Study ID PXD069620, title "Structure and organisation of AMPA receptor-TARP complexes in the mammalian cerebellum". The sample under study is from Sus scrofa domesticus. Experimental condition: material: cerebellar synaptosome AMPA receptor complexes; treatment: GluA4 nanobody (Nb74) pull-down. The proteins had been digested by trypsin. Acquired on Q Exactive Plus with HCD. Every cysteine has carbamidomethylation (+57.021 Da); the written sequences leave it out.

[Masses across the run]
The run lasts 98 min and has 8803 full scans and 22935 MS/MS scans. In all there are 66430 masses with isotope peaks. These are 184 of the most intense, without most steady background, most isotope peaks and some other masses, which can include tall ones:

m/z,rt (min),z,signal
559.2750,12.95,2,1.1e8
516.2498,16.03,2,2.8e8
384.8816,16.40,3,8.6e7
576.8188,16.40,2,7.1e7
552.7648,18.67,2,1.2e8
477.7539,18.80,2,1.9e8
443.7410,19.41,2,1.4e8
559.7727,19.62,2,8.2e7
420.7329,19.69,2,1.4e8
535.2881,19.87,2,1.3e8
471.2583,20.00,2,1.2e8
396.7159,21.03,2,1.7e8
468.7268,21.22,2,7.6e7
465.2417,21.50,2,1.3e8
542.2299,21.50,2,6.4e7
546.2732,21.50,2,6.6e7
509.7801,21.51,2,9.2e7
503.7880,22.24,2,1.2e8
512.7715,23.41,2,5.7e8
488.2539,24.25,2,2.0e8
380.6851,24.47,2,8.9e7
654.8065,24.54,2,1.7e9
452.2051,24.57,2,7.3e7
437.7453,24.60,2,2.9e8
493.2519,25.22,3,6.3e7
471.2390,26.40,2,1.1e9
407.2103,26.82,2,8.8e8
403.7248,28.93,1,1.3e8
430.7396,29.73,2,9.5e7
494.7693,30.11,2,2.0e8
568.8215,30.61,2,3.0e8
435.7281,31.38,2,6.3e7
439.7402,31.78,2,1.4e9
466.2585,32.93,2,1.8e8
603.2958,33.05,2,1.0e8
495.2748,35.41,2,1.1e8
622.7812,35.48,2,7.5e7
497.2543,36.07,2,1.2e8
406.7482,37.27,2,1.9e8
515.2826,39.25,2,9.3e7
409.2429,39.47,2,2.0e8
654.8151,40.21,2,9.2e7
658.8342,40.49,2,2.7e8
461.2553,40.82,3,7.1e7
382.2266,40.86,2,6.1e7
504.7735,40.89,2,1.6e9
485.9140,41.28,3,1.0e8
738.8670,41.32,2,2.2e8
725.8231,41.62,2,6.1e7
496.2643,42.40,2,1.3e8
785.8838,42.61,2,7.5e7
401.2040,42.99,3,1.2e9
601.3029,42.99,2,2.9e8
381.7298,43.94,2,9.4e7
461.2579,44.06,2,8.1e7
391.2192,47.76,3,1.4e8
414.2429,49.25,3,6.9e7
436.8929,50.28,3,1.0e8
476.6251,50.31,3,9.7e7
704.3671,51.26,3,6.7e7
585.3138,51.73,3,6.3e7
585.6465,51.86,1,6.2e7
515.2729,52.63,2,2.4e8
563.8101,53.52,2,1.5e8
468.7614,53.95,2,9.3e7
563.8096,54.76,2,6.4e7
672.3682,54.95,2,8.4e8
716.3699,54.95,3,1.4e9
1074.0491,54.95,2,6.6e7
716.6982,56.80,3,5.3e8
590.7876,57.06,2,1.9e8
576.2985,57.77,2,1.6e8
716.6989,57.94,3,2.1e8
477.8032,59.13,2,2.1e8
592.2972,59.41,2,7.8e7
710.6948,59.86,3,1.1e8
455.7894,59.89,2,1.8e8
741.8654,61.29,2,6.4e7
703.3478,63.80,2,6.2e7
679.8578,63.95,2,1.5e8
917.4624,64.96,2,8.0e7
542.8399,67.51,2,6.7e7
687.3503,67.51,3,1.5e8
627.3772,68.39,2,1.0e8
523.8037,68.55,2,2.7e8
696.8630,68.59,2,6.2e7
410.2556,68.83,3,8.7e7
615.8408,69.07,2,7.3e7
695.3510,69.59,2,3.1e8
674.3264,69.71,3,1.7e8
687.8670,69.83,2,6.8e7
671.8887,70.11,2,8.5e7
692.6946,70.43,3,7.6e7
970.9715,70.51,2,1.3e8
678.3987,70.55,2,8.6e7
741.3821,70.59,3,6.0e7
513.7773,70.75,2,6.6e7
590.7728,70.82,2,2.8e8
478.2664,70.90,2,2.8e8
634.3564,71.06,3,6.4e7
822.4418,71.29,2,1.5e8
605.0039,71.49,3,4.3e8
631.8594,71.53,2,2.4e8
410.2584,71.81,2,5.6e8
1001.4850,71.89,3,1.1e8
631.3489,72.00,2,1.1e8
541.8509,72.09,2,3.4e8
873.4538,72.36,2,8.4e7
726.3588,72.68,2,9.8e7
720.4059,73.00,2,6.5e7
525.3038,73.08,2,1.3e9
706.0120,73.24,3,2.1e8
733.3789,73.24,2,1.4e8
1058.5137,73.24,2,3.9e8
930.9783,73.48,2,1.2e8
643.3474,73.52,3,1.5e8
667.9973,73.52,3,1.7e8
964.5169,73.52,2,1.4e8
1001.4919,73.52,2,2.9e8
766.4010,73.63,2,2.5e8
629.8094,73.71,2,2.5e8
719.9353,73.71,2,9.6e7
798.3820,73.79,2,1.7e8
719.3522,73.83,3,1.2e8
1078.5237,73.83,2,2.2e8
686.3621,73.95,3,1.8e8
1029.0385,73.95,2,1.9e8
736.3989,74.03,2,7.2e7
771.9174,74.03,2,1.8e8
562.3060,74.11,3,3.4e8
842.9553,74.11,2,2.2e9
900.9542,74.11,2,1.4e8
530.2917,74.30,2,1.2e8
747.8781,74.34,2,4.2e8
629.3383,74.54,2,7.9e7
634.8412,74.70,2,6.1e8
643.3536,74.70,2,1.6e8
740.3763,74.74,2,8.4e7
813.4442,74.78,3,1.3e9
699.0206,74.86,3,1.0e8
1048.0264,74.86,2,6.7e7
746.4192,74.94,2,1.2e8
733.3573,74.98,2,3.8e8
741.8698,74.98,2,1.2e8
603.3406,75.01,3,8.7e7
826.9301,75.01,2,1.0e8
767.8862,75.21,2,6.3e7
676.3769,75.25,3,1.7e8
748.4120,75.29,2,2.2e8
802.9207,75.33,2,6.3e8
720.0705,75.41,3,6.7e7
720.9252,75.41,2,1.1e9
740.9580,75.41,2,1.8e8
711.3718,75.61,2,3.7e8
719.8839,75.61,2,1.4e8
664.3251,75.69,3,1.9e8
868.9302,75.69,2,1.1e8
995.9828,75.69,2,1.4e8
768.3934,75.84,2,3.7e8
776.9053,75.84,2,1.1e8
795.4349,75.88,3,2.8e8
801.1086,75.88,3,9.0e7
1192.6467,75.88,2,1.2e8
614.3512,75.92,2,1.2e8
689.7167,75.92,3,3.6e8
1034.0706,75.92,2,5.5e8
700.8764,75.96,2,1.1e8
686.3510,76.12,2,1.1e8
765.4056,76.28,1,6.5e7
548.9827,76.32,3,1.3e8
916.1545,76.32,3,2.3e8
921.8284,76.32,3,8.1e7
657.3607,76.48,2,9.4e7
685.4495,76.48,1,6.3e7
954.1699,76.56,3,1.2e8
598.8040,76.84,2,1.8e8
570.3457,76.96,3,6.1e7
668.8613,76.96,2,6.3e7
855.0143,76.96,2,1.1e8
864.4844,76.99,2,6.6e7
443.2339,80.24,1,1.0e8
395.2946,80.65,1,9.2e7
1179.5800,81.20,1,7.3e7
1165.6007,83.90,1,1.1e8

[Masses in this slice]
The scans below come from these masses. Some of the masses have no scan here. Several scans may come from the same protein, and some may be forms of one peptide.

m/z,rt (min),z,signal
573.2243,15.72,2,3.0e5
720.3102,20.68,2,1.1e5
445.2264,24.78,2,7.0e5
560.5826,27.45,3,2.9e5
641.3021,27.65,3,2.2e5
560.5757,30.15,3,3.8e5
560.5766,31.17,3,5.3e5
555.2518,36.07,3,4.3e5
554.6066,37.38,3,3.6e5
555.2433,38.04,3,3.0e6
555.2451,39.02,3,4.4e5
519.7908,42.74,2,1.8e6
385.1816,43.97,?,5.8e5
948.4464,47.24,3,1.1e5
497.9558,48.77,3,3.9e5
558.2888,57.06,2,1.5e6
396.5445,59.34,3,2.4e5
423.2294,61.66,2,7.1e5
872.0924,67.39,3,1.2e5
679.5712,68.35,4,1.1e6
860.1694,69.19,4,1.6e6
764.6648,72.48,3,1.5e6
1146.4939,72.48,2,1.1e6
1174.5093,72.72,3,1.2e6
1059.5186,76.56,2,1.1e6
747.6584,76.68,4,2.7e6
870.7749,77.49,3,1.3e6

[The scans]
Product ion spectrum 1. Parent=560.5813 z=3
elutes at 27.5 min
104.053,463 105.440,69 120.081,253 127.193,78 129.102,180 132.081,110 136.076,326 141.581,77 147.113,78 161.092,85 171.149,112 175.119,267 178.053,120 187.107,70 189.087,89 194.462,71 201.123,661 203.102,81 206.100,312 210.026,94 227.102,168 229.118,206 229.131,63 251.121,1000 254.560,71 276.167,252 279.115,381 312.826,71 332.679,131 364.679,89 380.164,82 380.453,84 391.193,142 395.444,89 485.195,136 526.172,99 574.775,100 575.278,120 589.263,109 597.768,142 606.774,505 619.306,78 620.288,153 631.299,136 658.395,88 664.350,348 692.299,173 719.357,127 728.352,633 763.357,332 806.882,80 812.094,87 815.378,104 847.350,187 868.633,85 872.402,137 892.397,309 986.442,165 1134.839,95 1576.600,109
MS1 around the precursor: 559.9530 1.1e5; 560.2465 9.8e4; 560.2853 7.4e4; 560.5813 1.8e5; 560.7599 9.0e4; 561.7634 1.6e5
Best hit: MFTSPENGSPAM(ox)THR via the M+1 peak (prob. 95%)
Protein: Electrogenic sodium bicarbonate cotransporter 1 (SLC4A4, Q4U116)
Peak assignments: y1 at 175.119 | y5 at 631.299 | y6 at 728.352 | y6^2 at 364.679 | y7 at 815.378 | y8 at 872.402 | y9 at 986.442 | y11^2 at 606.774 | b2 at 279.115 | b3 at 380.164 | y6-64 at 664.350 | y6-64^2 at 332.679 | y11-64^2 at 574.775 | y11-18^2 at 597.768 | y13-17^2 at 692.299 | a2 at 251.121 | TS-28 internal at 161.092 | TS internal at 189.087 | PE internal at 227.102 | PENGS internal at 485.195 | imm M at 104.053 | imm F at 120.081 | y11-64^2 iso1 at 575.278

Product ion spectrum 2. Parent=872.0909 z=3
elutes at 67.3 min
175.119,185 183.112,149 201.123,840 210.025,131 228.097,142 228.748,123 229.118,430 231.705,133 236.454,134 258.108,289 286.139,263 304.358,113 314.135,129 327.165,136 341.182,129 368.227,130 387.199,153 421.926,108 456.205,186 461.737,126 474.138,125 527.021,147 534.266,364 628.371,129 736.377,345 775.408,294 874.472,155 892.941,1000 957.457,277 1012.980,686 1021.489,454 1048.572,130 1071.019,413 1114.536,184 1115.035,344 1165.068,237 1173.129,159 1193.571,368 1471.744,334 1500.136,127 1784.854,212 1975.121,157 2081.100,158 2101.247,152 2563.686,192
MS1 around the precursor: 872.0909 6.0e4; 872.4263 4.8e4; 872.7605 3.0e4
Best hit: DLGTSVQEPSEPQKDEVLQFPDR (prob. 99%)
Protein: Microtubule associated protein 1A (A0A8D1RDR1)
Peak assignments: y1 at 175.119 | y3 at 387.199 | y4 at 534.266 | y6 at 775.408 | y7 at 874.472 | y12 at 1471.744 | y12^2 at 736.377 | y15 at 1784.854 | y15^2 at 892.941 | y16^2 at 957.457 | y17^2 at 1021.489 | y18^2 at 1071.019 | y20^2 at 1165.068 | y21^2 at 1193.571 | b2 at 229.118 | b3 at 286.139 | b20^2 at 1114.536 | y17-17^2 at 1012.980 | b5-18 at 456.205 | a2 at 201.123 | QE internal at 258.108 | EPS internal at 314.135 | b20^2 iso1 at 1115.035

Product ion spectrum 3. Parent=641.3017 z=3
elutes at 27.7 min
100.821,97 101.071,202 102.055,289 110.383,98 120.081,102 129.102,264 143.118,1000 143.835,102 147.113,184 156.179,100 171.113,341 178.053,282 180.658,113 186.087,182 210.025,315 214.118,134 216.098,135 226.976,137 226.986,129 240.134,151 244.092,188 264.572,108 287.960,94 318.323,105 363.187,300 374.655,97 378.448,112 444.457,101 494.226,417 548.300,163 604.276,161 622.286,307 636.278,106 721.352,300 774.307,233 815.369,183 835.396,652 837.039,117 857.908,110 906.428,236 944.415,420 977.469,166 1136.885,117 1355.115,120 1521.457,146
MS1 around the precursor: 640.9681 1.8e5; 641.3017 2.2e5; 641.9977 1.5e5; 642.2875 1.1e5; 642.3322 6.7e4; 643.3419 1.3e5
Best hit: AVEKEEEEAANVQMSEK via the M+1 peak (prob. 99%)
Protein: Microtubule associated protein 1A (A0A8D1RDR1)
Peak assignments: y1 at 147.113 | y3 at 363.187 | y4 at 494.226 | y5 at 622.286 | y6 at 721.352 | y7 at 835.396 | y8 at 906.428 | y9 at 977.469 | b2 at 171.113 | b7 at 815.369 | b8 at 944.415 | y1-18 at 129.102 | y5-18 at 604.276 | a2 at 143.118 | AN internal at 186.087 | NV internal at 214.118 | imm Q at 101.071 | imm E at 102.055

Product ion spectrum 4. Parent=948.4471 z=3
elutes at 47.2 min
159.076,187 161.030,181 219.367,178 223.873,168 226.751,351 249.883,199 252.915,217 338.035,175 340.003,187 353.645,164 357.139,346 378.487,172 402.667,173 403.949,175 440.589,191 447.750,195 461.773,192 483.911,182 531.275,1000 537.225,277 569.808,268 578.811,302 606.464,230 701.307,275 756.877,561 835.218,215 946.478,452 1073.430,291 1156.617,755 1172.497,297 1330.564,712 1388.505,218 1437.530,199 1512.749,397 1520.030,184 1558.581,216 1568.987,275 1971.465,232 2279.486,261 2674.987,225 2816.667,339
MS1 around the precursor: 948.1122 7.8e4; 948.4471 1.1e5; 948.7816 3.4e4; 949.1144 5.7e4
Best hit: KAEGEGEEEGGVGTPDGSPLTTNVPEASK via the M+1 peak (prob. 90%)
Protein: Microtubule associated protein 1A (A0A8D1RDR1)
Peak assignments: y5 at 531.275 | y9 at 946.478 | y11 at 1156.617 | y11^2 at 578.811 | y15 at 1512.749 | y15^2 at 756.877 | b7 at 701.307 | b11 at 1073.430 | b11^2 at 537.225 | b12 at 1172.497 | b14 at 1330.564 | y11-18^2 at 569.808 | GT internal at 159.076 | PDGS internal at 357.139

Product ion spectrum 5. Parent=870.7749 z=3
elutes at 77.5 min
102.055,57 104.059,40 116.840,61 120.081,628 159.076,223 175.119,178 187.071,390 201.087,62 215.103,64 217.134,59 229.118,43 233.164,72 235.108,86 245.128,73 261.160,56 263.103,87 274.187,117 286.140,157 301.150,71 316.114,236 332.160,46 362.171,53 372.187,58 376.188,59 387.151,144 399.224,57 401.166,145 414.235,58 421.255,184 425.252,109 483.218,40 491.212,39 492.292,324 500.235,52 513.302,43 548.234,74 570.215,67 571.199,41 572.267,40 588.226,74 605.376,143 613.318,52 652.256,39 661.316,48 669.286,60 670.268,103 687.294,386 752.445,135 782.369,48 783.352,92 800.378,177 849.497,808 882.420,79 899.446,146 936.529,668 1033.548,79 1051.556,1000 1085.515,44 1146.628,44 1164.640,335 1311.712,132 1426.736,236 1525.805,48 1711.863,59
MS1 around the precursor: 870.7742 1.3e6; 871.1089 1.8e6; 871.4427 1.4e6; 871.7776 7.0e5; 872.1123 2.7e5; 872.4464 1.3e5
Best hit: DAEASNVLVGEVDFLDSPFIAFVR (prob. 99%)
Protein: Electrogenic sodium bicarbonate cotransporter 1 (SLC4A4, Q4U116)
Peak assignments: y1 at 175.119 | y2 at 274.187 | y3 at 421.255 | y4 at 492.292 | y5 at 605.376 | y6 at 752.445 | y7 at 849.497 | y7^2 at 425.252 | y8 at 936.529 | y9 at 1051.556 | y10 at 1164.640 | y11 at 1311.712 | y12 at 1426.736 | y13 at 1525.805 | y15 at 1711.863 | b2 at 187.071 | b3 at 316.114 | b4 at 387.151 | b6 at 588.226 | b7 at 687.294 | b8 at 800.378 | b9 at 899.446 | b11 at 1085.515 | y9-18 at 1033.548 | y10-18 at 1146.628 | b6-18 at 570.215 | b6-17 at 571.199 | b7-18 at 669.286 | b7-17 at 670.268 | b8-18 at 782.369 | b8-17 at 783.352 | b9-17 at 882.420 | a2 at 159.076 | AE internal at 201.087 | VD internal at 215.103 | PF-28 internal at 217.134 | EV internal at 229.118 | FL-28 internal at 233.164 | DF-28 internal at 235.108 | PF internal at 245.128 | FL internal at 261.160 | DF internal at 263.103 | VGE internal at 286.140 | SNV internal at 301.150 | SPF internal at 332.160 | VDF internal at 362.171 | ASNV internal at 372.187 | DFL internal at 376.188 | LVGE internal at 399.224 | GEVD internal at 401.166 | SNVL internal at 414.235 | EVDF internal at 491.212 | imm E at 102.055 | imm F at 120.081

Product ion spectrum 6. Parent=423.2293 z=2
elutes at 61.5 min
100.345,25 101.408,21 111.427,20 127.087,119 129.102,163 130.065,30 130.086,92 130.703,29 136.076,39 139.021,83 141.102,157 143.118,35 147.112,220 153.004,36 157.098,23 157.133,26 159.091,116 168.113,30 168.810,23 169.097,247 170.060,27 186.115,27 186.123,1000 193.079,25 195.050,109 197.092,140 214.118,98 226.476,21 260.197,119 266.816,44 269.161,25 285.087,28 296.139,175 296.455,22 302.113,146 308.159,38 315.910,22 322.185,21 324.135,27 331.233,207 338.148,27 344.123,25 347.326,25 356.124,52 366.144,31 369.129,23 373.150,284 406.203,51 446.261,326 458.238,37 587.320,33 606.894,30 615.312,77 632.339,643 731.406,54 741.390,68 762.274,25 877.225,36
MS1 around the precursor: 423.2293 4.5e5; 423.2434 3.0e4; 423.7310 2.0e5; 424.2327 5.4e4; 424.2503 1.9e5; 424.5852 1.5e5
Best hit: NVWDALK (prob. 99%)
Protein: Guanine nucleotide binding protein (G protein), beta polypeptide 1 (GNB1, A0A0B8RZJ8)
Peak assignments: y1 at 147.112 | y2 at 260.197 | y3 at 331.233 | y4 at 446.261 | y5 at 632.339 | y6 at 731.406 | b2 at 214.118 | y1-18 at 129.102 | y1-17 at 130.086 | y5-17 at 615.312 | y5-17^2 at 308.159 | b2-17 at 197.092 | a2 at 186.123 | WD internal at 302.113 | WDA internal at 373.150 | imm W at 159.091

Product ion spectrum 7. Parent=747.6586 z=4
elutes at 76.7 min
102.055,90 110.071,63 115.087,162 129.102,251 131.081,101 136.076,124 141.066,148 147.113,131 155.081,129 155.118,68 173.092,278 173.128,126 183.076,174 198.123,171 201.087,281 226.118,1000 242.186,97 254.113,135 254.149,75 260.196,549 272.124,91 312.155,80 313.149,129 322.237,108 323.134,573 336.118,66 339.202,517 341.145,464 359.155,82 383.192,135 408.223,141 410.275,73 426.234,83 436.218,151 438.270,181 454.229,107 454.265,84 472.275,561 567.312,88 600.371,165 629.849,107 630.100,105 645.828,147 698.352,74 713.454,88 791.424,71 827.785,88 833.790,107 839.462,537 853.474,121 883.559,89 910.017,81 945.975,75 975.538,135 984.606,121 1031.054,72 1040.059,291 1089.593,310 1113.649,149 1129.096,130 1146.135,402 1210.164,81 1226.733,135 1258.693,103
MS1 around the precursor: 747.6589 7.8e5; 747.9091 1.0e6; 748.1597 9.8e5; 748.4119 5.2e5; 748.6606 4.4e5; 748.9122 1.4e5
Best hit: EAASLPQLVEMIVDHQIETGLLKPDLK (prob. 99%)
Protein: Electrogenic sodium bicarbonate cotransporter 1 (SLC4A4, Q4U116)
Peak assignments: y1 at 147.113 | y2 at 260.196 | y4 at 472.275 | y5 at 600.371 | y6 at 713.454 | y8 at 883.559 | y9 at 984.606 | y10 at 1113.649 | y11 at 1226.733 | y15^2 at 853.474 | y16^2 at 910.017 | y17^2 at 975.538 | y18^2 at 1040.059 | y19^2 at 1089.593 | y20^2 at 1146.135 | y21^2 at 1210.164 | b2 at 201.087 | b3 at 272.124 | b4 at 359.155 | y1-18 at 129.102 | y2-18 at 242.186 | y4-18 at 454.265 | y18-18^2 at 1031.054 | b2-18 at 183.076 | b3-18 at 254.113 | b4-18 at 341.145 | b5-18 at 454.229 | a1 at 102.055 | a2 at 173.092 | PQ-28 internal at 198.123 | PQ internal at 226.118 | LPQ internal at 339.202 | SLPQ internal at 426.234 | PQLV internal at 438.270 | PQLVE internal at 567.312 | PQLVEM internal at 698.352 | imm H at 110.071

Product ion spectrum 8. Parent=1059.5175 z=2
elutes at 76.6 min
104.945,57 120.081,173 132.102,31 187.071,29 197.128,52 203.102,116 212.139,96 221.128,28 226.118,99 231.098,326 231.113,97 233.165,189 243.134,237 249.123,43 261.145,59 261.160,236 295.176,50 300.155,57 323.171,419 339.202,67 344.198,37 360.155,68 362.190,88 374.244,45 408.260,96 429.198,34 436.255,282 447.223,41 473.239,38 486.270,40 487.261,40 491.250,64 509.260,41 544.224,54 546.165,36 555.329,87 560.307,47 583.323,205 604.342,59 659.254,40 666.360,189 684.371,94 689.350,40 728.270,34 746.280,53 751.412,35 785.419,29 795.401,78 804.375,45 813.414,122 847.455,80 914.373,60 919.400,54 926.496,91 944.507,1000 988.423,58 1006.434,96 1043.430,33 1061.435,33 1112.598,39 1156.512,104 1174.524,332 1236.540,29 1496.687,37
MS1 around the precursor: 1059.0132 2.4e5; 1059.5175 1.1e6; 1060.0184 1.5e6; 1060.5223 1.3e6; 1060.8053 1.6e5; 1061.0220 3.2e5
Best hit: FILGEEDDSPAPPQLFTEL (prob. 99%)
Protein: Electrogenic sodium bicarbonate cotransporter 1 (SLC4A4, Q4U116)
Peak assignments: y1 at 132.102 | y2 at 261.145 | y3 at 362.190 | y4 at 509.260 | y7 at 847.455 | y8 at 944.507 | y10 at 1112.598 | b2 at 261.160 | b3 at 374.244 | b5 at 560.307 | b6 at 689.350 | b7 at 804.375 | b8 at 919.400 | b9 at 1006.434 | b11 at 1174.524 | b14 at 1496.687 | y2-18 at 243.134 | y4-18 at 491.250 | y8-18 at 926.496 | b9-18 at 988.423 | b11-18 at 1156.512 | a2 at 233.165 | GE internal at 187.071 | TE-28 internal at 203.102 | FT-28 internal at 221.128 | PQ internal at 226.118 | TE internal at 231.098 | FT-18 internal at 231.113 | FT internal at 249.123 | LGE internal at 300.155 | PPQ internal at 323.171 | PQL internal at 339.202 | LGEE internal at 429.198 | PPQL internal at 436.255 | PQLF internal at 486.270 | PPQLF internal at 583.323 | PAPPQL internal at 604.342 | PPQLFT internal at 684.371 | imm F at 120.081

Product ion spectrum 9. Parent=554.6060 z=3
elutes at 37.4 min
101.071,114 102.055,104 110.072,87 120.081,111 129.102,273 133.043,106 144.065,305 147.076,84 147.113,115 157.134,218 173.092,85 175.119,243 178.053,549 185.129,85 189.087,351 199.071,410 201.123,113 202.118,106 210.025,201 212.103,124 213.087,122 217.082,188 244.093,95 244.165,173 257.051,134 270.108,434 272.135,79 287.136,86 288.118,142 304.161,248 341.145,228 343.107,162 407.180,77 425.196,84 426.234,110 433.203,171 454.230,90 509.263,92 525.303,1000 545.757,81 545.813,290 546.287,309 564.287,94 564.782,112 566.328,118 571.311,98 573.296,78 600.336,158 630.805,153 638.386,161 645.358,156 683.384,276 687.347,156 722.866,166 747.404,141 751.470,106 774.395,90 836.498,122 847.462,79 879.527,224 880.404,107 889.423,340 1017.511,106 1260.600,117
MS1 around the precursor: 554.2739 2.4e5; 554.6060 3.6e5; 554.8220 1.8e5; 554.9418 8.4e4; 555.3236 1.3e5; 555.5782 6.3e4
Best hit: DTAIDQKDEVLEER via the M+1 peak (prob. 99%)
Protein: Microtubule associated protein 1A (A0A8D1RDR1)
Peak assignments: y1 at 175.119 | y2 at 304.161 | y3 at 433.203 | y4 at 546.287 | y5 at 645.358 | y6 at 774.395 | y7 at 889.423 | y8 at 1017.511 | y8^2 at 509.263 | y9^2 at 573.296 | y10 at 1260.600 | y10^2 at 630.805 | y11^2 at 687.347 | y12^2 at 722.866 | b2 at 217.082 | b3 at 288.118 | y2-17 at 287.136 | y9-18^2 at 564.287 | y9-17^2 at 564.782 | b2-18 at 199.071 | b3-18 at 270.108 | a2 at 189.087 | imm Q at 101.071 | imm E at 102.055

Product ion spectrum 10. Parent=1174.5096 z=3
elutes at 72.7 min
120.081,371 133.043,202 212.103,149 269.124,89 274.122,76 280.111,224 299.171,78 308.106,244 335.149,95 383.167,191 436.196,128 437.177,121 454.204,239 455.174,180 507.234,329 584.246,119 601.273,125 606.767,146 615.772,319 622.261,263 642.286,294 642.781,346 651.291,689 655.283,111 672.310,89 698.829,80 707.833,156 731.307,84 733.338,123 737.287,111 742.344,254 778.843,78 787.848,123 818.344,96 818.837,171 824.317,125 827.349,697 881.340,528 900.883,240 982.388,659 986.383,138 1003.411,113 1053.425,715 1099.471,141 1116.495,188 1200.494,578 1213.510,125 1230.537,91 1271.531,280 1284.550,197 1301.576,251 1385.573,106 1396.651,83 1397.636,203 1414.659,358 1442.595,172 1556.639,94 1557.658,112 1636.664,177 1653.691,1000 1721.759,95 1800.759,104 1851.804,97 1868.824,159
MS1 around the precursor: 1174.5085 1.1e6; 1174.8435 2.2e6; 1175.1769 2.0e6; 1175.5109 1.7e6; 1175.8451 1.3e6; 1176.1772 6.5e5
Best hit: QTFTGHESDINAICFFPNGNAFATGSDDATCR (prob. 99%)
Protein: Guanine nucleotide binding protein (G protein), beta polypeptide 1 (GNB1, A0A0B8RZJ8)
Peak assignments: y2 at 335.149 | y3 at 436.196 | y4 at 507.234 | y5 at 622.261 | y6 at 737.287 | y7 at 824.317 | y8 at 881.340 | y9 at 982.388 | y10 at 1053.425 | y11 at 1200.494 | y12 at 1271.531 | y13 at 1385.573 | y14 at 1442.595 | y15 at 1556.639 | y16 at 1653.691 | y16^2 at 827.349 | y17 at 1800.759 | y17^2 at 900.883 | b6 at 672.310 | b9 at 1003.411 | b10 at 1116.495 | b11 at 1230.537 | b11^2 at 615.772 | b12 at 1301.576 | b12^2 at 651.291 | b13 at 1414.659 | b13^2 at 707.833 | b14^2 at 787.848 | b15 at 1721.759 | b16 at 1868.824 | y16-17 at 1636.664 | y16-18^2 at 818.344 | y16-17^2 at 818.837 | b2-18 at 212.103 | b6-17 at 655.283 | b9-17 at 986.383 | b10-17 at 1099.471 | b11-17 at 1213.510 | b11-18^2 at 606.767 | b12-17 at 1284.550 | b12-18^2 at 642.286 | b12-17^2 at 642.781 | b13-18 at 1396.651 | b13-17 at 1397.636 | b13-18^2 at 698.829 | b14-17 at 1557.658 | b14-18^2 at 778.843 | b16-17 at 1851.804 | PNG internal at 269.124 | IC internal at 274.122 | CF-28 internal at 280.111 | INA internal at 299.171 | CF internal at 308.106 | PNGN internal at 383.167 | PNGNA internal at 454.204 | CFF internal at 455.174 | PNGNAF internal at 601.273 | imm F at 120.081 | imm C(cam) at 133.043

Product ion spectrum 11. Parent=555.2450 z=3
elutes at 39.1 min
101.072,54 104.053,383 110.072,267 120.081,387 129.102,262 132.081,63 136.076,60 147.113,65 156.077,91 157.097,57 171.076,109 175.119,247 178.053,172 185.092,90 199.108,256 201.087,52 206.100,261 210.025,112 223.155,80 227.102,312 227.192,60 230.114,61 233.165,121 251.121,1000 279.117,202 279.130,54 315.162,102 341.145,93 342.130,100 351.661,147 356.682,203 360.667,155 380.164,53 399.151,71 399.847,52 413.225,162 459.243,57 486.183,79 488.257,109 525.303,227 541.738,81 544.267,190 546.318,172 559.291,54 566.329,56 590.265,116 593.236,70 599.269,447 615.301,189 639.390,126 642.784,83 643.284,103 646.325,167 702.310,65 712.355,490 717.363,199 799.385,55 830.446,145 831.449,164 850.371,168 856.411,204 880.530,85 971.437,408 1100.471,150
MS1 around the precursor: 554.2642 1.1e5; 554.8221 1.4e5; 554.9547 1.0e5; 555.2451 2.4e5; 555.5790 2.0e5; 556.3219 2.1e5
Best hit: MFTSPEN(deam)GSPAMTHR (prob. 99%)
Protein: Electrogenic sodium bicarbonate cotransporter 1 (SLC4A4, Q4U116)
Peak assignments: y1 at 175.119 | y3 at 413.225 | y4 at 544.267 | y5 at 615.301 | y6 at 712.355 | y6^2 at 356.682 | y7 at 799.385 | y8 at 856.411 | y9 at 971.437 | y10 at 1100.471 | y11^2 at 599.269 | y12^2 at 642.784 | b2 at 279.117 | b3 at 380.164 | y10-18^2 at 541.738 | y11-18^2 at 590.265 | a2 at 251.121 | SP-28 internal at 157.097 | SP internal at 185.092 | PE-28 internal at 199.108 | PE internal at 227.102 | PEN(deam) internal at 342.130 | PEN(deam)G internal at 399.151 | PEN(deam)GS internal at 486.183 | imm M at 104.053 | imm H at 110.072 | imm F at 120.081 | y12^2 iso1 at 643.284

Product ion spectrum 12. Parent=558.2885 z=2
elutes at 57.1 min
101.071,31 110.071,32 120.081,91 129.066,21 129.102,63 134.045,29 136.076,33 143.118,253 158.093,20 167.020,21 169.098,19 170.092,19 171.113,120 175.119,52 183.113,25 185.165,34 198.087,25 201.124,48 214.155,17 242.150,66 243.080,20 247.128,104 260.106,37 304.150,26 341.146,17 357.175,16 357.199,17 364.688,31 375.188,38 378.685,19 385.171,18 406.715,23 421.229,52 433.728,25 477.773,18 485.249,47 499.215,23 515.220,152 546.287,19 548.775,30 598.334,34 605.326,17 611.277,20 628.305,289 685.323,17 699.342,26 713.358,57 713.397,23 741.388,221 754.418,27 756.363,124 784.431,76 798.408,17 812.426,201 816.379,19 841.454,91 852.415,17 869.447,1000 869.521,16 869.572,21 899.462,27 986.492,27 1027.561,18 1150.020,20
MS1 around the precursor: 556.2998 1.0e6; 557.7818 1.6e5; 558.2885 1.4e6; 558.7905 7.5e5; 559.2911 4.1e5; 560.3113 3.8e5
Best hit: DRQDLIAGID (prob. 99%)
Protein: Electrogenic sodium bicarbonate cotransporter 1 (SLC4A4, Q4U116)
Peak assignments: y1 at 134.045 | y2 at 247.128 | y3 at 304.150 | y4 at 375.188 | b4 at 515.220 | b5 at 628.305 | b6 at 741.388 | b7 at 812.426 | b7^2 at 406.715 | b8 at 869.447 | y4-18 at 357.175 | b5-17 at 611.277 | b8-17 at 852.415 | a6 at 713.397 | a7 at 784.431 | a8 at 841.454 | AG internal at 129.066 | GI-28 internal at 143.118 | GI internal at 171.113 | IAG internal at 242.150 | imm Q at 101.071

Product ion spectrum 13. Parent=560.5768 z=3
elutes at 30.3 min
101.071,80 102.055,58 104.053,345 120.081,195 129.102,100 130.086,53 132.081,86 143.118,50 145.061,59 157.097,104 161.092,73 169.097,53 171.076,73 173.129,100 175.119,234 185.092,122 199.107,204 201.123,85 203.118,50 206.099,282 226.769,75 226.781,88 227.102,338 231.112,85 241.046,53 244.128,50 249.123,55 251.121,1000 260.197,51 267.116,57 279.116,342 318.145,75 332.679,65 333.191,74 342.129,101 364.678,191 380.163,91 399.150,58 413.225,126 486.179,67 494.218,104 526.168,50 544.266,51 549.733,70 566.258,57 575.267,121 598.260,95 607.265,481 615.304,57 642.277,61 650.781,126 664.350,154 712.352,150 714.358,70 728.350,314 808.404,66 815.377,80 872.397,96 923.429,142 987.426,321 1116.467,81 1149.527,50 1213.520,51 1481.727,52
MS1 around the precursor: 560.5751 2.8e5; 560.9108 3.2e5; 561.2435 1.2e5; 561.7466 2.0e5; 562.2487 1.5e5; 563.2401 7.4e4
Relative to scan 11, this peptide measures about 16.00 Da heavier. Shared peaks include that scan's b2, b3, y1, y3, y4 and y5. Shifted by that mass, divided by the ion's charge: that scan's y6 to 728.350, y6^2 to 364.678, y7 to 815.377, y8 to 872.397, y9 to 987.426.
Best hit: MFTSPEN(deam)GSP(ox)AMTHR (prob. 90%); MFTSPEN(deam)GSPAM(ox)THR (prob. 10%)
Protein: Electrogenic sodium bicarbonate cotransporter 1 (SLC4A4, Q4U116)
Peak assignments for the first candidate: y1 at 175.119 | y3 at 413.225 | y4 at 544.266 | y5 at 615.304 | y6 at 728.350 | y6^2 at 364.678 | y7 at 815.377 | y8 at 872.397 | y9 at 987.426 | y9^2 at 494.218 | y10 at 1116.467 | y11 at 1213.520 | y11^2 at 607.265 | y12^2 at 650.781 | b2 at 279.116 | b3 at 380.163 | y10-18^2 at 549.733 | y11-18^2 at 598.260 | a2 at 251.121 | GS internal at 145.061 | SP-28 internal at 157.097 | SP internal at 185.092 | PE-28 internal at 199.107 | PE internal at 227.102 | FT-18 internal at 231.112 | FT internal at 249.123 | PEN(deam) internal at 342.129 | PEN(deam)G internal at 399.150 | PEN(deam)GS internal at 486.179 | imm E at 102.055 | imm M at 104.053 | imm F at 120.081

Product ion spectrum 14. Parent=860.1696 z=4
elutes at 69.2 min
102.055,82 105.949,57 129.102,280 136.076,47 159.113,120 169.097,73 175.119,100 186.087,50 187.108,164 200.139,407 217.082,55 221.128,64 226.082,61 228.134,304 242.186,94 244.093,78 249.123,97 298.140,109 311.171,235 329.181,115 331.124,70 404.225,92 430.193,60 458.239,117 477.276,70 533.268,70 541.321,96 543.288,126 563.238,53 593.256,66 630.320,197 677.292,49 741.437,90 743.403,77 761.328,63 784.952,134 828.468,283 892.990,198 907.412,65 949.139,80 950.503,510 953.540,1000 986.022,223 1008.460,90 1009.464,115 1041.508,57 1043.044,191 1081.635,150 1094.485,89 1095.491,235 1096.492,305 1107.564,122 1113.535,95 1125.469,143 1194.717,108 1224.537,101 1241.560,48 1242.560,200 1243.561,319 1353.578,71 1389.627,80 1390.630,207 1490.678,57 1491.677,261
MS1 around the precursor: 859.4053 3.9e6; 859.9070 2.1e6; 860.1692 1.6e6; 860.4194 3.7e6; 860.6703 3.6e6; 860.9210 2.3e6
Best hit: VSENYSDKSDVENADESSSSILKPLISPAAER (prob. 99%)
Protein: Electrogenic sodium bicarbonate cotransporter 1 (SLC4A4, Q4U116)
Peak assignments: y1 at 175.119 | y5 at 543.288 | y6 at 630.320 | y7 at 743.403 | y9 at 953.540 | y9^2 at 477.276 | y10 at 1081.635 | y10^2 at 541.321 | y11 at 1194.717 | y14^2 at 741.437 | y15^2 at 784.952 | y16^2 at 828.468 | y17^2 at 892.990 | y18^2 at 950.503 | y19^2 at 986.022 | y20^2 at 1043.044 | y21^2 at 1107.564 | y27^3 at 949.139 | y29^3 at 1041.508 | y31^3 at 1113.535 | b2 at 187.108 | b4 at 430.193 | b5 at 593.256 | b10 at 1125.469 | b10^2 at 563.238 | b11 at 1224.537 | b12 at 1353.578 | b12^2 at 677.292 | b2-18 at 169.097 | b3-18 at 298.140 | a2 at 159.113 | NA internal at 186.087 | SE internal at 217.082 | EN-18 internal at 226.082 | LK internal at 242.186 | EN internal at 244.093 | SEN internal at 331.124 | imm E at 102.055 | imm Y at 136.076
Probable co-eluting peptide: NITFFSTNCVEGTAR/2 at m/z 858.90, with b2 at 228.134 | b3 at 329.181 | y4 at 404.225 | y5 at 533.268 | y10 at 1094.485 | y11 at 1241.560

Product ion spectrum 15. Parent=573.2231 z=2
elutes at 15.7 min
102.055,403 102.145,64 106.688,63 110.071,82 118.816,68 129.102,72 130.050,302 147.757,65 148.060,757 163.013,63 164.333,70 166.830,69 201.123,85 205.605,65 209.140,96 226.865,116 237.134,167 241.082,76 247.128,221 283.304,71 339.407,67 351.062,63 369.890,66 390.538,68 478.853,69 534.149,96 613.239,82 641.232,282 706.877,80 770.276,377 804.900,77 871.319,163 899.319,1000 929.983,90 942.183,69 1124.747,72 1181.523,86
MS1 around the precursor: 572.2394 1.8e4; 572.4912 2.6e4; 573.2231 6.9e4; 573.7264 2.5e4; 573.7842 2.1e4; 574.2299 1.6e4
Best hit: HVCDEEEVE (prob. 99%)
Protein: Electrogenic sodium bicarbonate cotransporter 1 (SLC4A4, Q4U116)
Peak assignments: y1 at 148.060 | y2 at 247.128 | b2 at 237.134 | b5 at 641.232 | b6 at 770.276 | b7 at 899.319 | y1-18 at 130.050 | a2 at 209.140 | a5 at 613.239 | a7 at 871.319 | CDEE internal at 534.149 | imm E at 102.055 | imm H at 110.071

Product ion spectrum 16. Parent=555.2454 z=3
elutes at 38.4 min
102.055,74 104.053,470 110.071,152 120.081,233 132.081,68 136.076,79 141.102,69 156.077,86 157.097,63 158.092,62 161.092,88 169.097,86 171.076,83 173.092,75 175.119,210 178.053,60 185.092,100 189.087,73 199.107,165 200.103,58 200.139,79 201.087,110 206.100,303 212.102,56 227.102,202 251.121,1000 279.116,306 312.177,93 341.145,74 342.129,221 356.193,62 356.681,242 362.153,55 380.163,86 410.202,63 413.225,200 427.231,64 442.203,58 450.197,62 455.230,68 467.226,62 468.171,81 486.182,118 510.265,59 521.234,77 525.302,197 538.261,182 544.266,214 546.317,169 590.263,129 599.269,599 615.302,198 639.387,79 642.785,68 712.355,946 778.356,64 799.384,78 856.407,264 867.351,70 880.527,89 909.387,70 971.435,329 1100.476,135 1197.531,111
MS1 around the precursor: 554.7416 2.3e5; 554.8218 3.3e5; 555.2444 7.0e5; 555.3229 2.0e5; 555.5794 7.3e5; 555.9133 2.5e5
The same precursor as scan 11. Recurring here: that scan's y6, y6^2, y7, y8, y9, y10, y11^2 and y12^2.
Best hit: MFTSPEN(deam)GSPAMTHR (prob. 99%)
Protein: Electrogenic sodium bicarbonate cotransporter 1 (SLC4A4, Q4U116)
Peak assignments: y1 at 175.119 | y2 at 312.177 | y3 at 413.225 | y4 at 544.266 | y5 at 615.302 | y6 at 712.355 | y6^2 at 356.681 | y7 at 799.384 | y8 at 856.407 | y9 at 971.435 | y10 at 1100.476 | y11 at 1197.531 | y11^2 at 599.269 | y12^2 at 642.785 | b2 at 279.116 | b3 at 380.163 | y1-17 at 158.092 | y11-18^2 at 590.263 | b3-18 at 362.153 | a2 at 251.121 | PA-28 internal at 141.102 | SP-28 internal at 157.097 | TS-28 internal at 161.092 | PA internal at 169.097 | TS-18 internal at 171.076 | SP internal at 185.092 | TS internal at 189.087 | PE-28 internal at 199.107 | PE internal at 227.102 | PEN(deam) internal at 342.129 | PEN(deam)GS internal at 486.182 | imm E at 102.055 | imm M at 104.053 | imm H at 110.071 | imm F at 120.081

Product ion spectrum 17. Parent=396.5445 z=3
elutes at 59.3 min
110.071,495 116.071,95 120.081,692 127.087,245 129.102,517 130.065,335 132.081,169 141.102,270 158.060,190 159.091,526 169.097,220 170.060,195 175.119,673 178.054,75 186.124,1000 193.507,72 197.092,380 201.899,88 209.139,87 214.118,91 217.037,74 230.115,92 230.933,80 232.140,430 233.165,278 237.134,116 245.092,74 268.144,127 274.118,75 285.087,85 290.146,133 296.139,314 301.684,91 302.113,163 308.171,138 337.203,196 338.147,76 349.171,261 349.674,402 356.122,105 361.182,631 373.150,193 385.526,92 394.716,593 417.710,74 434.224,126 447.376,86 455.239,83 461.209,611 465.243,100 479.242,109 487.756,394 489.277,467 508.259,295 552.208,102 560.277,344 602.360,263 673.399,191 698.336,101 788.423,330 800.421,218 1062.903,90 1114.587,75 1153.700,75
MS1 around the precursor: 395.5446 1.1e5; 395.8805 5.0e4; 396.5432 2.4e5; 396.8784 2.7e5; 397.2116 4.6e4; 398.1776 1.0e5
Against scan 6, the neutral mass is about 342.17 Da heavier. Recurring here: that scan's b2. Shifted by that mass: that scan's y1 to 489.277 (y4 here), y2 to 602.360 (y5 here), y3 to 673.399 (y6 here), y4 to 788.423 (y7 here).
Best hit: NVWDALKADR (prob. 99%)
Protein: Guanine nucleotide binding protein (G protein), beta polypeptide 1 (GNB1, A0A0B8RZJ8)
Peak assignments: y1 at 175.119 | y2 at 290.146 | y3 at 361.182 | y4 at 489.277 | y5 at 602.360 | y5^2 at 301.684 | y6 at 673.399 | y6^2 at 337.203 | y7 at 788.423 | y7^2 at 394.716 | y8^2 at 487.756 | b2 at 214.118 | y8-17^2 at 479.242 | b2-17 at 197.092 | a2 at 186.124 | WDA internal at 373.150 | imm W at 159.091

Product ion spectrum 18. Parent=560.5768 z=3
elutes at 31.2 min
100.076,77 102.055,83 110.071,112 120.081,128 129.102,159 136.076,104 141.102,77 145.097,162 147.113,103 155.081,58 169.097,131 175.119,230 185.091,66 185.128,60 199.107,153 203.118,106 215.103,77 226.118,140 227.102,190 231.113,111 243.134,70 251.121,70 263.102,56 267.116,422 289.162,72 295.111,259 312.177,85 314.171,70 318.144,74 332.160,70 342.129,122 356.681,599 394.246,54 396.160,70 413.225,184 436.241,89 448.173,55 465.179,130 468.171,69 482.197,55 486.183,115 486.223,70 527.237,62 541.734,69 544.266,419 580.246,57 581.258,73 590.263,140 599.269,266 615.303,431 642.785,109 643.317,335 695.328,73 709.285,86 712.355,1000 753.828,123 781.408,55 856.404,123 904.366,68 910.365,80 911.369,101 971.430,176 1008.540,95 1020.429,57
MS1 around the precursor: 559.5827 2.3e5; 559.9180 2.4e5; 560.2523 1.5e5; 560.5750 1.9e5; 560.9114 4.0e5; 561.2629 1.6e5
Same precursor as scan 13. A modification may sit on another residue here, which would move the fragments between the two sites. Recurring here: that scan's y1, y3, y4 and y5.
Best hit: M(ox)FTSPEN(deam)GSPAMTHR (prob. 99%)
Protein: Electrogenic sodium bicarbonate cotransporter 1 (SLC4A4, Q4U116)
Peak assignments: y1 at 175.119 | y2 at 312.177 | y3 at 413.225 | y4 at 544.266 | y5 at 615.303 | y6 at 712.355 | y6^2 at 356.681 | y8 at 856.404 | y9 at 971.430 | y9^2 at 486.223 | y11^2 at 599.269 | y12^2 at 642.785 | b2 at 295.111 | b3 at 396.160 | b5 at 580.246 | b6 at 709.285 | y4-17 at 527.237 | y6-17 at 695.328 | y10-18^2 at 541.734 | y11-18^2 at 590.263 | b2-64 at 231.113 | b3-64 at 332.160 | b4-18 at 465.179 | b9-64 at 904.366 | a2 at 267.116 | PA-28 internal at 141.102 | PA internal at 169.097 | SP internal at 185.091 | PE-28 internal at 199.107 | PE internal at 227.102 | PEN(deam) internal at 342.129 | PEN(deam)GS internal at 486.183 | imm E at 102.055 | imm H at 110.071 | imm F at 120.081

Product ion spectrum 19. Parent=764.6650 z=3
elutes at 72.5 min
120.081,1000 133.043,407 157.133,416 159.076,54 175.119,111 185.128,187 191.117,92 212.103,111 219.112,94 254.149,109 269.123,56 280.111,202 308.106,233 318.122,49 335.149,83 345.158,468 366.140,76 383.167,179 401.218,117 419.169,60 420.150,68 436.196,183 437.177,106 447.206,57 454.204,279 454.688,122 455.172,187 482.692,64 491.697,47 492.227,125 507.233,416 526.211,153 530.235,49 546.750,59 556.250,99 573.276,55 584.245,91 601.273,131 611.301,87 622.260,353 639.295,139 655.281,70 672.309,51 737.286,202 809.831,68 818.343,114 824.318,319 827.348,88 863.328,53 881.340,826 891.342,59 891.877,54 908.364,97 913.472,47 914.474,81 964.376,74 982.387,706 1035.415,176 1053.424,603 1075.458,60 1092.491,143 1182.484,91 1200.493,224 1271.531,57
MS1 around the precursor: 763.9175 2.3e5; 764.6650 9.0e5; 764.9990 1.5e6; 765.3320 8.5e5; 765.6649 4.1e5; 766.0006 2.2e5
Relative to scan 10, this peptide measures about 1229.53 Da lighter. Shared peaks include that scan's y6, y7, y8, y9, y10, y11, y12 and y16^2. Moved by the same mass: that scan's b13 to 185.128 (b2 here), b15 to 492.227 (b4 here), b16 to 639.295 (b5 here).
Best hit: AICFFPNGNAFATGSDDATCR (prob. 99%)
Protein: Guanine nucleotide binding protein (G protein), beta polypeptide 1 (GNB1, A0A0B8RZJ8)
Peak assignments: y1 at 175.119 | y2 at 335.149 | y3 at 436.196 | y4 at 507.233 | y5 at 622.260 | y6 at 737.286 | y7 at 824.318 | y8 at 881.340 | y9 at 982.387 | y9^2 at 491.697 | y10 at 1053.424 | y11 at 1200.493 | y12 at 1271.531 | y16^2 at 827.348 | b2 at 185.128 | b3 at 345.158 | b4 at 492.227 | b5 at 639.295 | b10 at 1092.491 | y2-17 at 318.122 | y3-17 at 419.169 | y8-18 at 863.328 | y9-18 at 964.376 | y9-18^2 at 482.692 | y10-18 at 1035.415 | y11-18 at 1182.484 | y16-18^2 at 818.343 | y17-18^2 at 891.877 | b10-17 at 1075.458 | a2 at 157.133 | a5 at 611.301 | TG internal at 159.076 | AF-28 internal at 191.117 | PN internal at 212.103 | AF internal at 219.112 | PNG internal at 269.123 | CF-28 internal at 280.111 | CF internal at 308.106 | PNGN internal at 383.167 | PNGNA internal at 454.204 | CFF internal at 455.172 | PNGNAF internal at 601.273 | imm F at 120.081 | imm C(cam) at 133.043

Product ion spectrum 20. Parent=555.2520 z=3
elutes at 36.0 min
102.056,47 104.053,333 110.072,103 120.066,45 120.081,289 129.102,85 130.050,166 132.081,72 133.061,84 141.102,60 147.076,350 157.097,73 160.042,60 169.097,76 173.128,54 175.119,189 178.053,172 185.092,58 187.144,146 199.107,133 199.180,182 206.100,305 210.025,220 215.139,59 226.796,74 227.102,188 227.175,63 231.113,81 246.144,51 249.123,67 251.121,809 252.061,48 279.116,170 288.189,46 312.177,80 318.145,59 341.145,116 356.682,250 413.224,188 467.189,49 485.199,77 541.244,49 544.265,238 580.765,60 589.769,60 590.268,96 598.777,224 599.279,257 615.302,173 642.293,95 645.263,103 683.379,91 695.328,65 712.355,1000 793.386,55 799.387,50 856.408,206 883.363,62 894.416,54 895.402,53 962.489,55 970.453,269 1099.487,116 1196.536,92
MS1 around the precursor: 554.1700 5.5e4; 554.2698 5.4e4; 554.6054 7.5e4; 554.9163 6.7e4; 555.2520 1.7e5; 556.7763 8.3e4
Best hit: MFTSPENGSPAMTHR via the M+1 peak (prob. 99%)
Protein: Electrogenic sodium bicarbonate cotransporter 1 (SLC4A4, Q4U116)
Peak assignments: y1 at 175.119 | y2 at 312.177 | y3 at 413.224 | y4 at 544.265 | y5 at 615.302 | y6 at 712.355 | y6^2 at 356.682 | y7 at 799.387 | y8 at 856.408 | y9 at 970.453 | y10 at 1099.487 | y11 at 1196.536 | y11^2 at 598.777 | y12^2 at 642.293 | b2 at 279.116 | y6-17 at 695.328 | y10-18^2 at 541.244 | y11-18^2 at 589.769 | y11-17^2 at 590.268 | a2 at 251.121 | PA-28 internal at 141.102 | SP-28 internal at 157.097 | PA internal at 169.097 | SP internal at 185.092 | PE-28 internal at 199.107 | PE internal at 227.102 | FT-18 internal at 231.113 | FT internal at 249.123 | PEN internal at 341.145 | PENGS internal at 485.199 | imm E at 102.056 | imm M at 104.053 | imm H at 110.072 | imm F at 120.081 | y11^2 iso1 at 599.279

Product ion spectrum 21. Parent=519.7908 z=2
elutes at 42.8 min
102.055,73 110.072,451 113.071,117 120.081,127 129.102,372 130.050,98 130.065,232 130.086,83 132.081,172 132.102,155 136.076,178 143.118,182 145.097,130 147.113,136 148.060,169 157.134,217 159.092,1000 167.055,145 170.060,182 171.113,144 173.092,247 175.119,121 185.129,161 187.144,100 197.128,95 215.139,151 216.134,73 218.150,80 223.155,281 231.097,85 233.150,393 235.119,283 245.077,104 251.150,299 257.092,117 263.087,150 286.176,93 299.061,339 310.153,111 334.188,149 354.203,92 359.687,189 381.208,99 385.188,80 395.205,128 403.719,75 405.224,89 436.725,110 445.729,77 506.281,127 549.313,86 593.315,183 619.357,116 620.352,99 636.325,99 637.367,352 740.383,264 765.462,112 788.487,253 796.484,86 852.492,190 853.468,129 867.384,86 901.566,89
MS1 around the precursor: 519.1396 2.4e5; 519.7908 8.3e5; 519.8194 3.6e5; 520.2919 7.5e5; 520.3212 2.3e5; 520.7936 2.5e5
Best hit: WSKPHVATL (prob. 99%)
Protein: Electrogenic sodium bicarbonate cotransporter 1 (SLC4A4, Q4U116)
Peak assignments: y1 at 132.102 | y2 at 233.150 | y6 at 637.367 | y7 at 765.462 | y8 at 852.492 | b5 at 636.325 | b7^2 at 403.719 | y2-18 at 215.139 | y3-18 at 286.176 | y6-18 at 619.357 | b3-17 at 385.188 | b5-17^2 at 310.153 | b6-17^2 at 359.687 | b7-17^2 at 395.205 | b8-17^2 at 445.729 | PHV internal at 334.188 | PHVA internal at 405.224 | imm H at 110.072 | imm W at 159.092

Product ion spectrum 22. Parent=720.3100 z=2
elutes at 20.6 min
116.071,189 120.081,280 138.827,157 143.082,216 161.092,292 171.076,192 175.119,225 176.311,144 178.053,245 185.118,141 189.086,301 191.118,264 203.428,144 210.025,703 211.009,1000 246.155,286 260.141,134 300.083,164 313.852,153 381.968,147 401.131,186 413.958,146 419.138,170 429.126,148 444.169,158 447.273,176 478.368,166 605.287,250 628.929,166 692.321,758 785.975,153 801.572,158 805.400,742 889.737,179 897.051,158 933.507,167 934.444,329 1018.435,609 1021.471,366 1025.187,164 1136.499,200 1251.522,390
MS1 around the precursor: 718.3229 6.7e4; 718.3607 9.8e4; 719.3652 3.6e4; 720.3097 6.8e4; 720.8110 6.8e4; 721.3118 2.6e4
Best hit: STDDSELSTEEAR (prob. 99%)
Protein: Microtubule associated protein 1A (A0A8D1RDR1)
Peak assignments: y1 at 175.119 | y2 at 246.155 | y5 at 605.287 | y6 at 692.321 | y7 at 805.400 | y8 at 934.444 | y9 at 1021.471 | y10 at 1136.499 | y11 at 1251.522 | b2 at 189.086 | b4 at 419.138 | b2-18 at 171.076 | b4-18 at 401.131 | a2 at 161.092

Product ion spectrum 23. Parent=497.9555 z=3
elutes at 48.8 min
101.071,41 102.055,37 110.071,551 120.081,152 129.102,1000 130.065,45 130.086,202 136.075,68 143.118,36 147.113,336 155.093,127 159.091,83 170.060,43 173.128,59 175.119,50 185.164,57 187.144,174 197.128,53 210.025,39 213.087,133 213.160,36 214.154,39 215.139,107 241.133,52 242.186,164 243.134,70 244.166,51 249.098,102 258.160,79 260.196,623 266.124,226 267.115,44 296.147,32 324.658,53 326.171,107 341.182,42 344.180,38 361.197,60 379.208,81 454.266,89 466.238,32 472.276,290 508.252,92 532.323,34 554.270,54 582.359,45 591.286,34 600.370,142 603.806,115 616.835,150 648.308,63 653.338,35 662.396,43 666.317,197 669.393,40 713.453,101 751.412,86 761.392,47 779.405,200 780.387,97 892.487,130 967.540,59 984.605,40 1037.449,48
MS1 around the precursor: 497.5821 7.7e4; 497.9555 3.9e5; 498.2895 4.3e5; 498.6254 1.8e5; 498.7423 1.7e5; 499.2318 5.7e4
Compared with scan 7, this peptide measures about 1495.76 Da lighter. The peaks in common include scan 7's y1, y2, y4, y5, y6 and y9.
Best hit: HQIETGLLKPDLK (prob. 99%)
Protein: Electrogenic sodium bicarbonate cotransporter 1 (SLC4A4, Q4U116)
Peak assignments: y1 at 147.113 | y2 at 260.196 | y4 at 472.276 | y5 at 600.370 | y6 at 713.453 | y9 at 984.605 | b2 at 266.124 | b3 at 379.208 | b4 at 508.252 | b6 at 666.317 | b7 at 779.405 | b8 at 892.487 | b11^2 at 616.835 | y1-18 at 129.102 | y1-17 at 130.086 | y2-18 at 242.186 | y4-18 at 454.266 | y5-18 at 582.359 | b2-17 at 249.098 | b3-18 at 361.197 | b5-18 at 591.286 | b5-18^2 at 296.147 | b6-18 at 648.308 | b6-18^2 at 324.658 | b7-18 at 761.392 | a7 at 751.412 | PD internal at 213.087 | IE-28 internal at 215.139 | IE internal at 243.134 | PDL internal at 326.171 | KPD internal at 341.182 | IET internal at 344.180 | imm Q at 101.071 | imm E at 102.055 | imm H at 110.071

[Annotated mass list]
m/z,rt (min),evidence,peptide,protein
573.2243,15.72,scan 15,HVCDEEEVE,SLC4A4
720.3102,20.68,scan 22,STDDSELSTEEAR,Microtubule associated protein 1A (A0A8D1RDR1)
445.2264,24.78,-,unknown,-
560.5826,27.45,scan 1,MFTSPENGSPAM(ox)THR via the M+1 peak,SLC4A4
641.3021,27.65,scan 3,AVEKEEEEAANVQMSEK via the M+1 peak,Microtubule associated protein 1A (A0A8D1RDR1)
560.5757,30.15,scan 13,MFTSPEN(deam)GSP(ox)AMTHR (site uncertain),SLC4A4
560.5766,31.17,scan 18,M(ox)FTSPEN(deam)GSPAMTHR,SLC4A4
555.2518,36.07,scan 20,MFTSPENGSPAMTHR via the M+1 peak,SLC4A4
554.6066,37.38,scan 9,DTAIDQKDEVLEER via the M+1 peak,Microtubule associated protein 1A (A0A8D1RDR1)
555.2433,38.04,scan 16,MFTSPEN(deam)GSPAMTHR,SLC4A4
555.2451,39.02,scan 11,MFTSPEN(deam)GSPAMTHR,SLC4A4
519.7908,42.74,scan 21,WSKPHVATL,SLC4A4
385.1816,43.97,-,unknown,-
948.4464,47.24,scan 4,KAEGEGEEEGGVGTPDGSPLTTNVPEASK via the M+1 peak,Microtubule associated protein 1A (A0A8D1RDR1)
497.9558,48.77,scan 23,HQIETGLLKPDLK,SLC4A4
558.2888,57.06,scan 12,DRQDLIAGID,SLC4A4
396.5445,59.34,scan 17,NVWDALKADR,GNB1
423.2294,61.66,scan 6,NVWDALK,GNB1
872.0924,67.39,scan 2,DLGTSVQEPSEPQKDEVLQFPDR,Microtubule associated protein 1A (A0A8D1RDR1)
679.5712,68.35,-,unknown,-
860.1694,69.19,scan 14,VSENYSDKSDVENADESSSSILKPLISPAAER,SLC4A4
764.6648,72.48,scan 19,AICFFPNGNAFATGSDDATCR,GNB1
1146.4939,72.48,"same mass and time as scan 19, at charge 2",AICFFPNGNAFATGSDDATCR,GNB1
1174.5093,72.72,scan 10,QTFTGHESDINAICFFPNGNAFATGSDDATCR,GNB1
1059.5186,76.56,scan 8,FILGEEDDSPAPPQLFTEL,SLC4A4
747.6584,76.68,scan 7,EAASLPQLVEMIVDHQIETGLLKPDLK,SLC4A4
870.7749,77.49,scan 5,DAEASNVLVGEVDFLDSPFIAFVR,SLC4A4

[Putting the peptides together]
- Scans 1, 5, 7, 8, 11, 12, 13, 14, 15, 16, 18, 20, 21 and 23: 9 peptides of Electrogenic sodium bicarbonate cotransporter 1 (SLC4A4, Q4U116). These scans cover residues 16-24, 60-91, 94-112, 145-153, 175-201, 237-251, 281-304 and 362-371 of its 1079 residues.
- Scans 2, 3, 4, 9 and 22: 5 peptides of Microtubule associated protein 1A (A0A8D1RDR1). These scans cover residues 1176-1192, 1360-1382, 1625-1638, 2136-2164 and 2688-2700 of its 3031 residues.
- Scans 6, 10, 17 and 19: 4 peptides of Guanine nucleotide binding protein (G protein), beta polypeptide 1 (GNB1, A0A0B8RZJ8). These scans cover residues 220-251 and 295-304 of its 340 residues.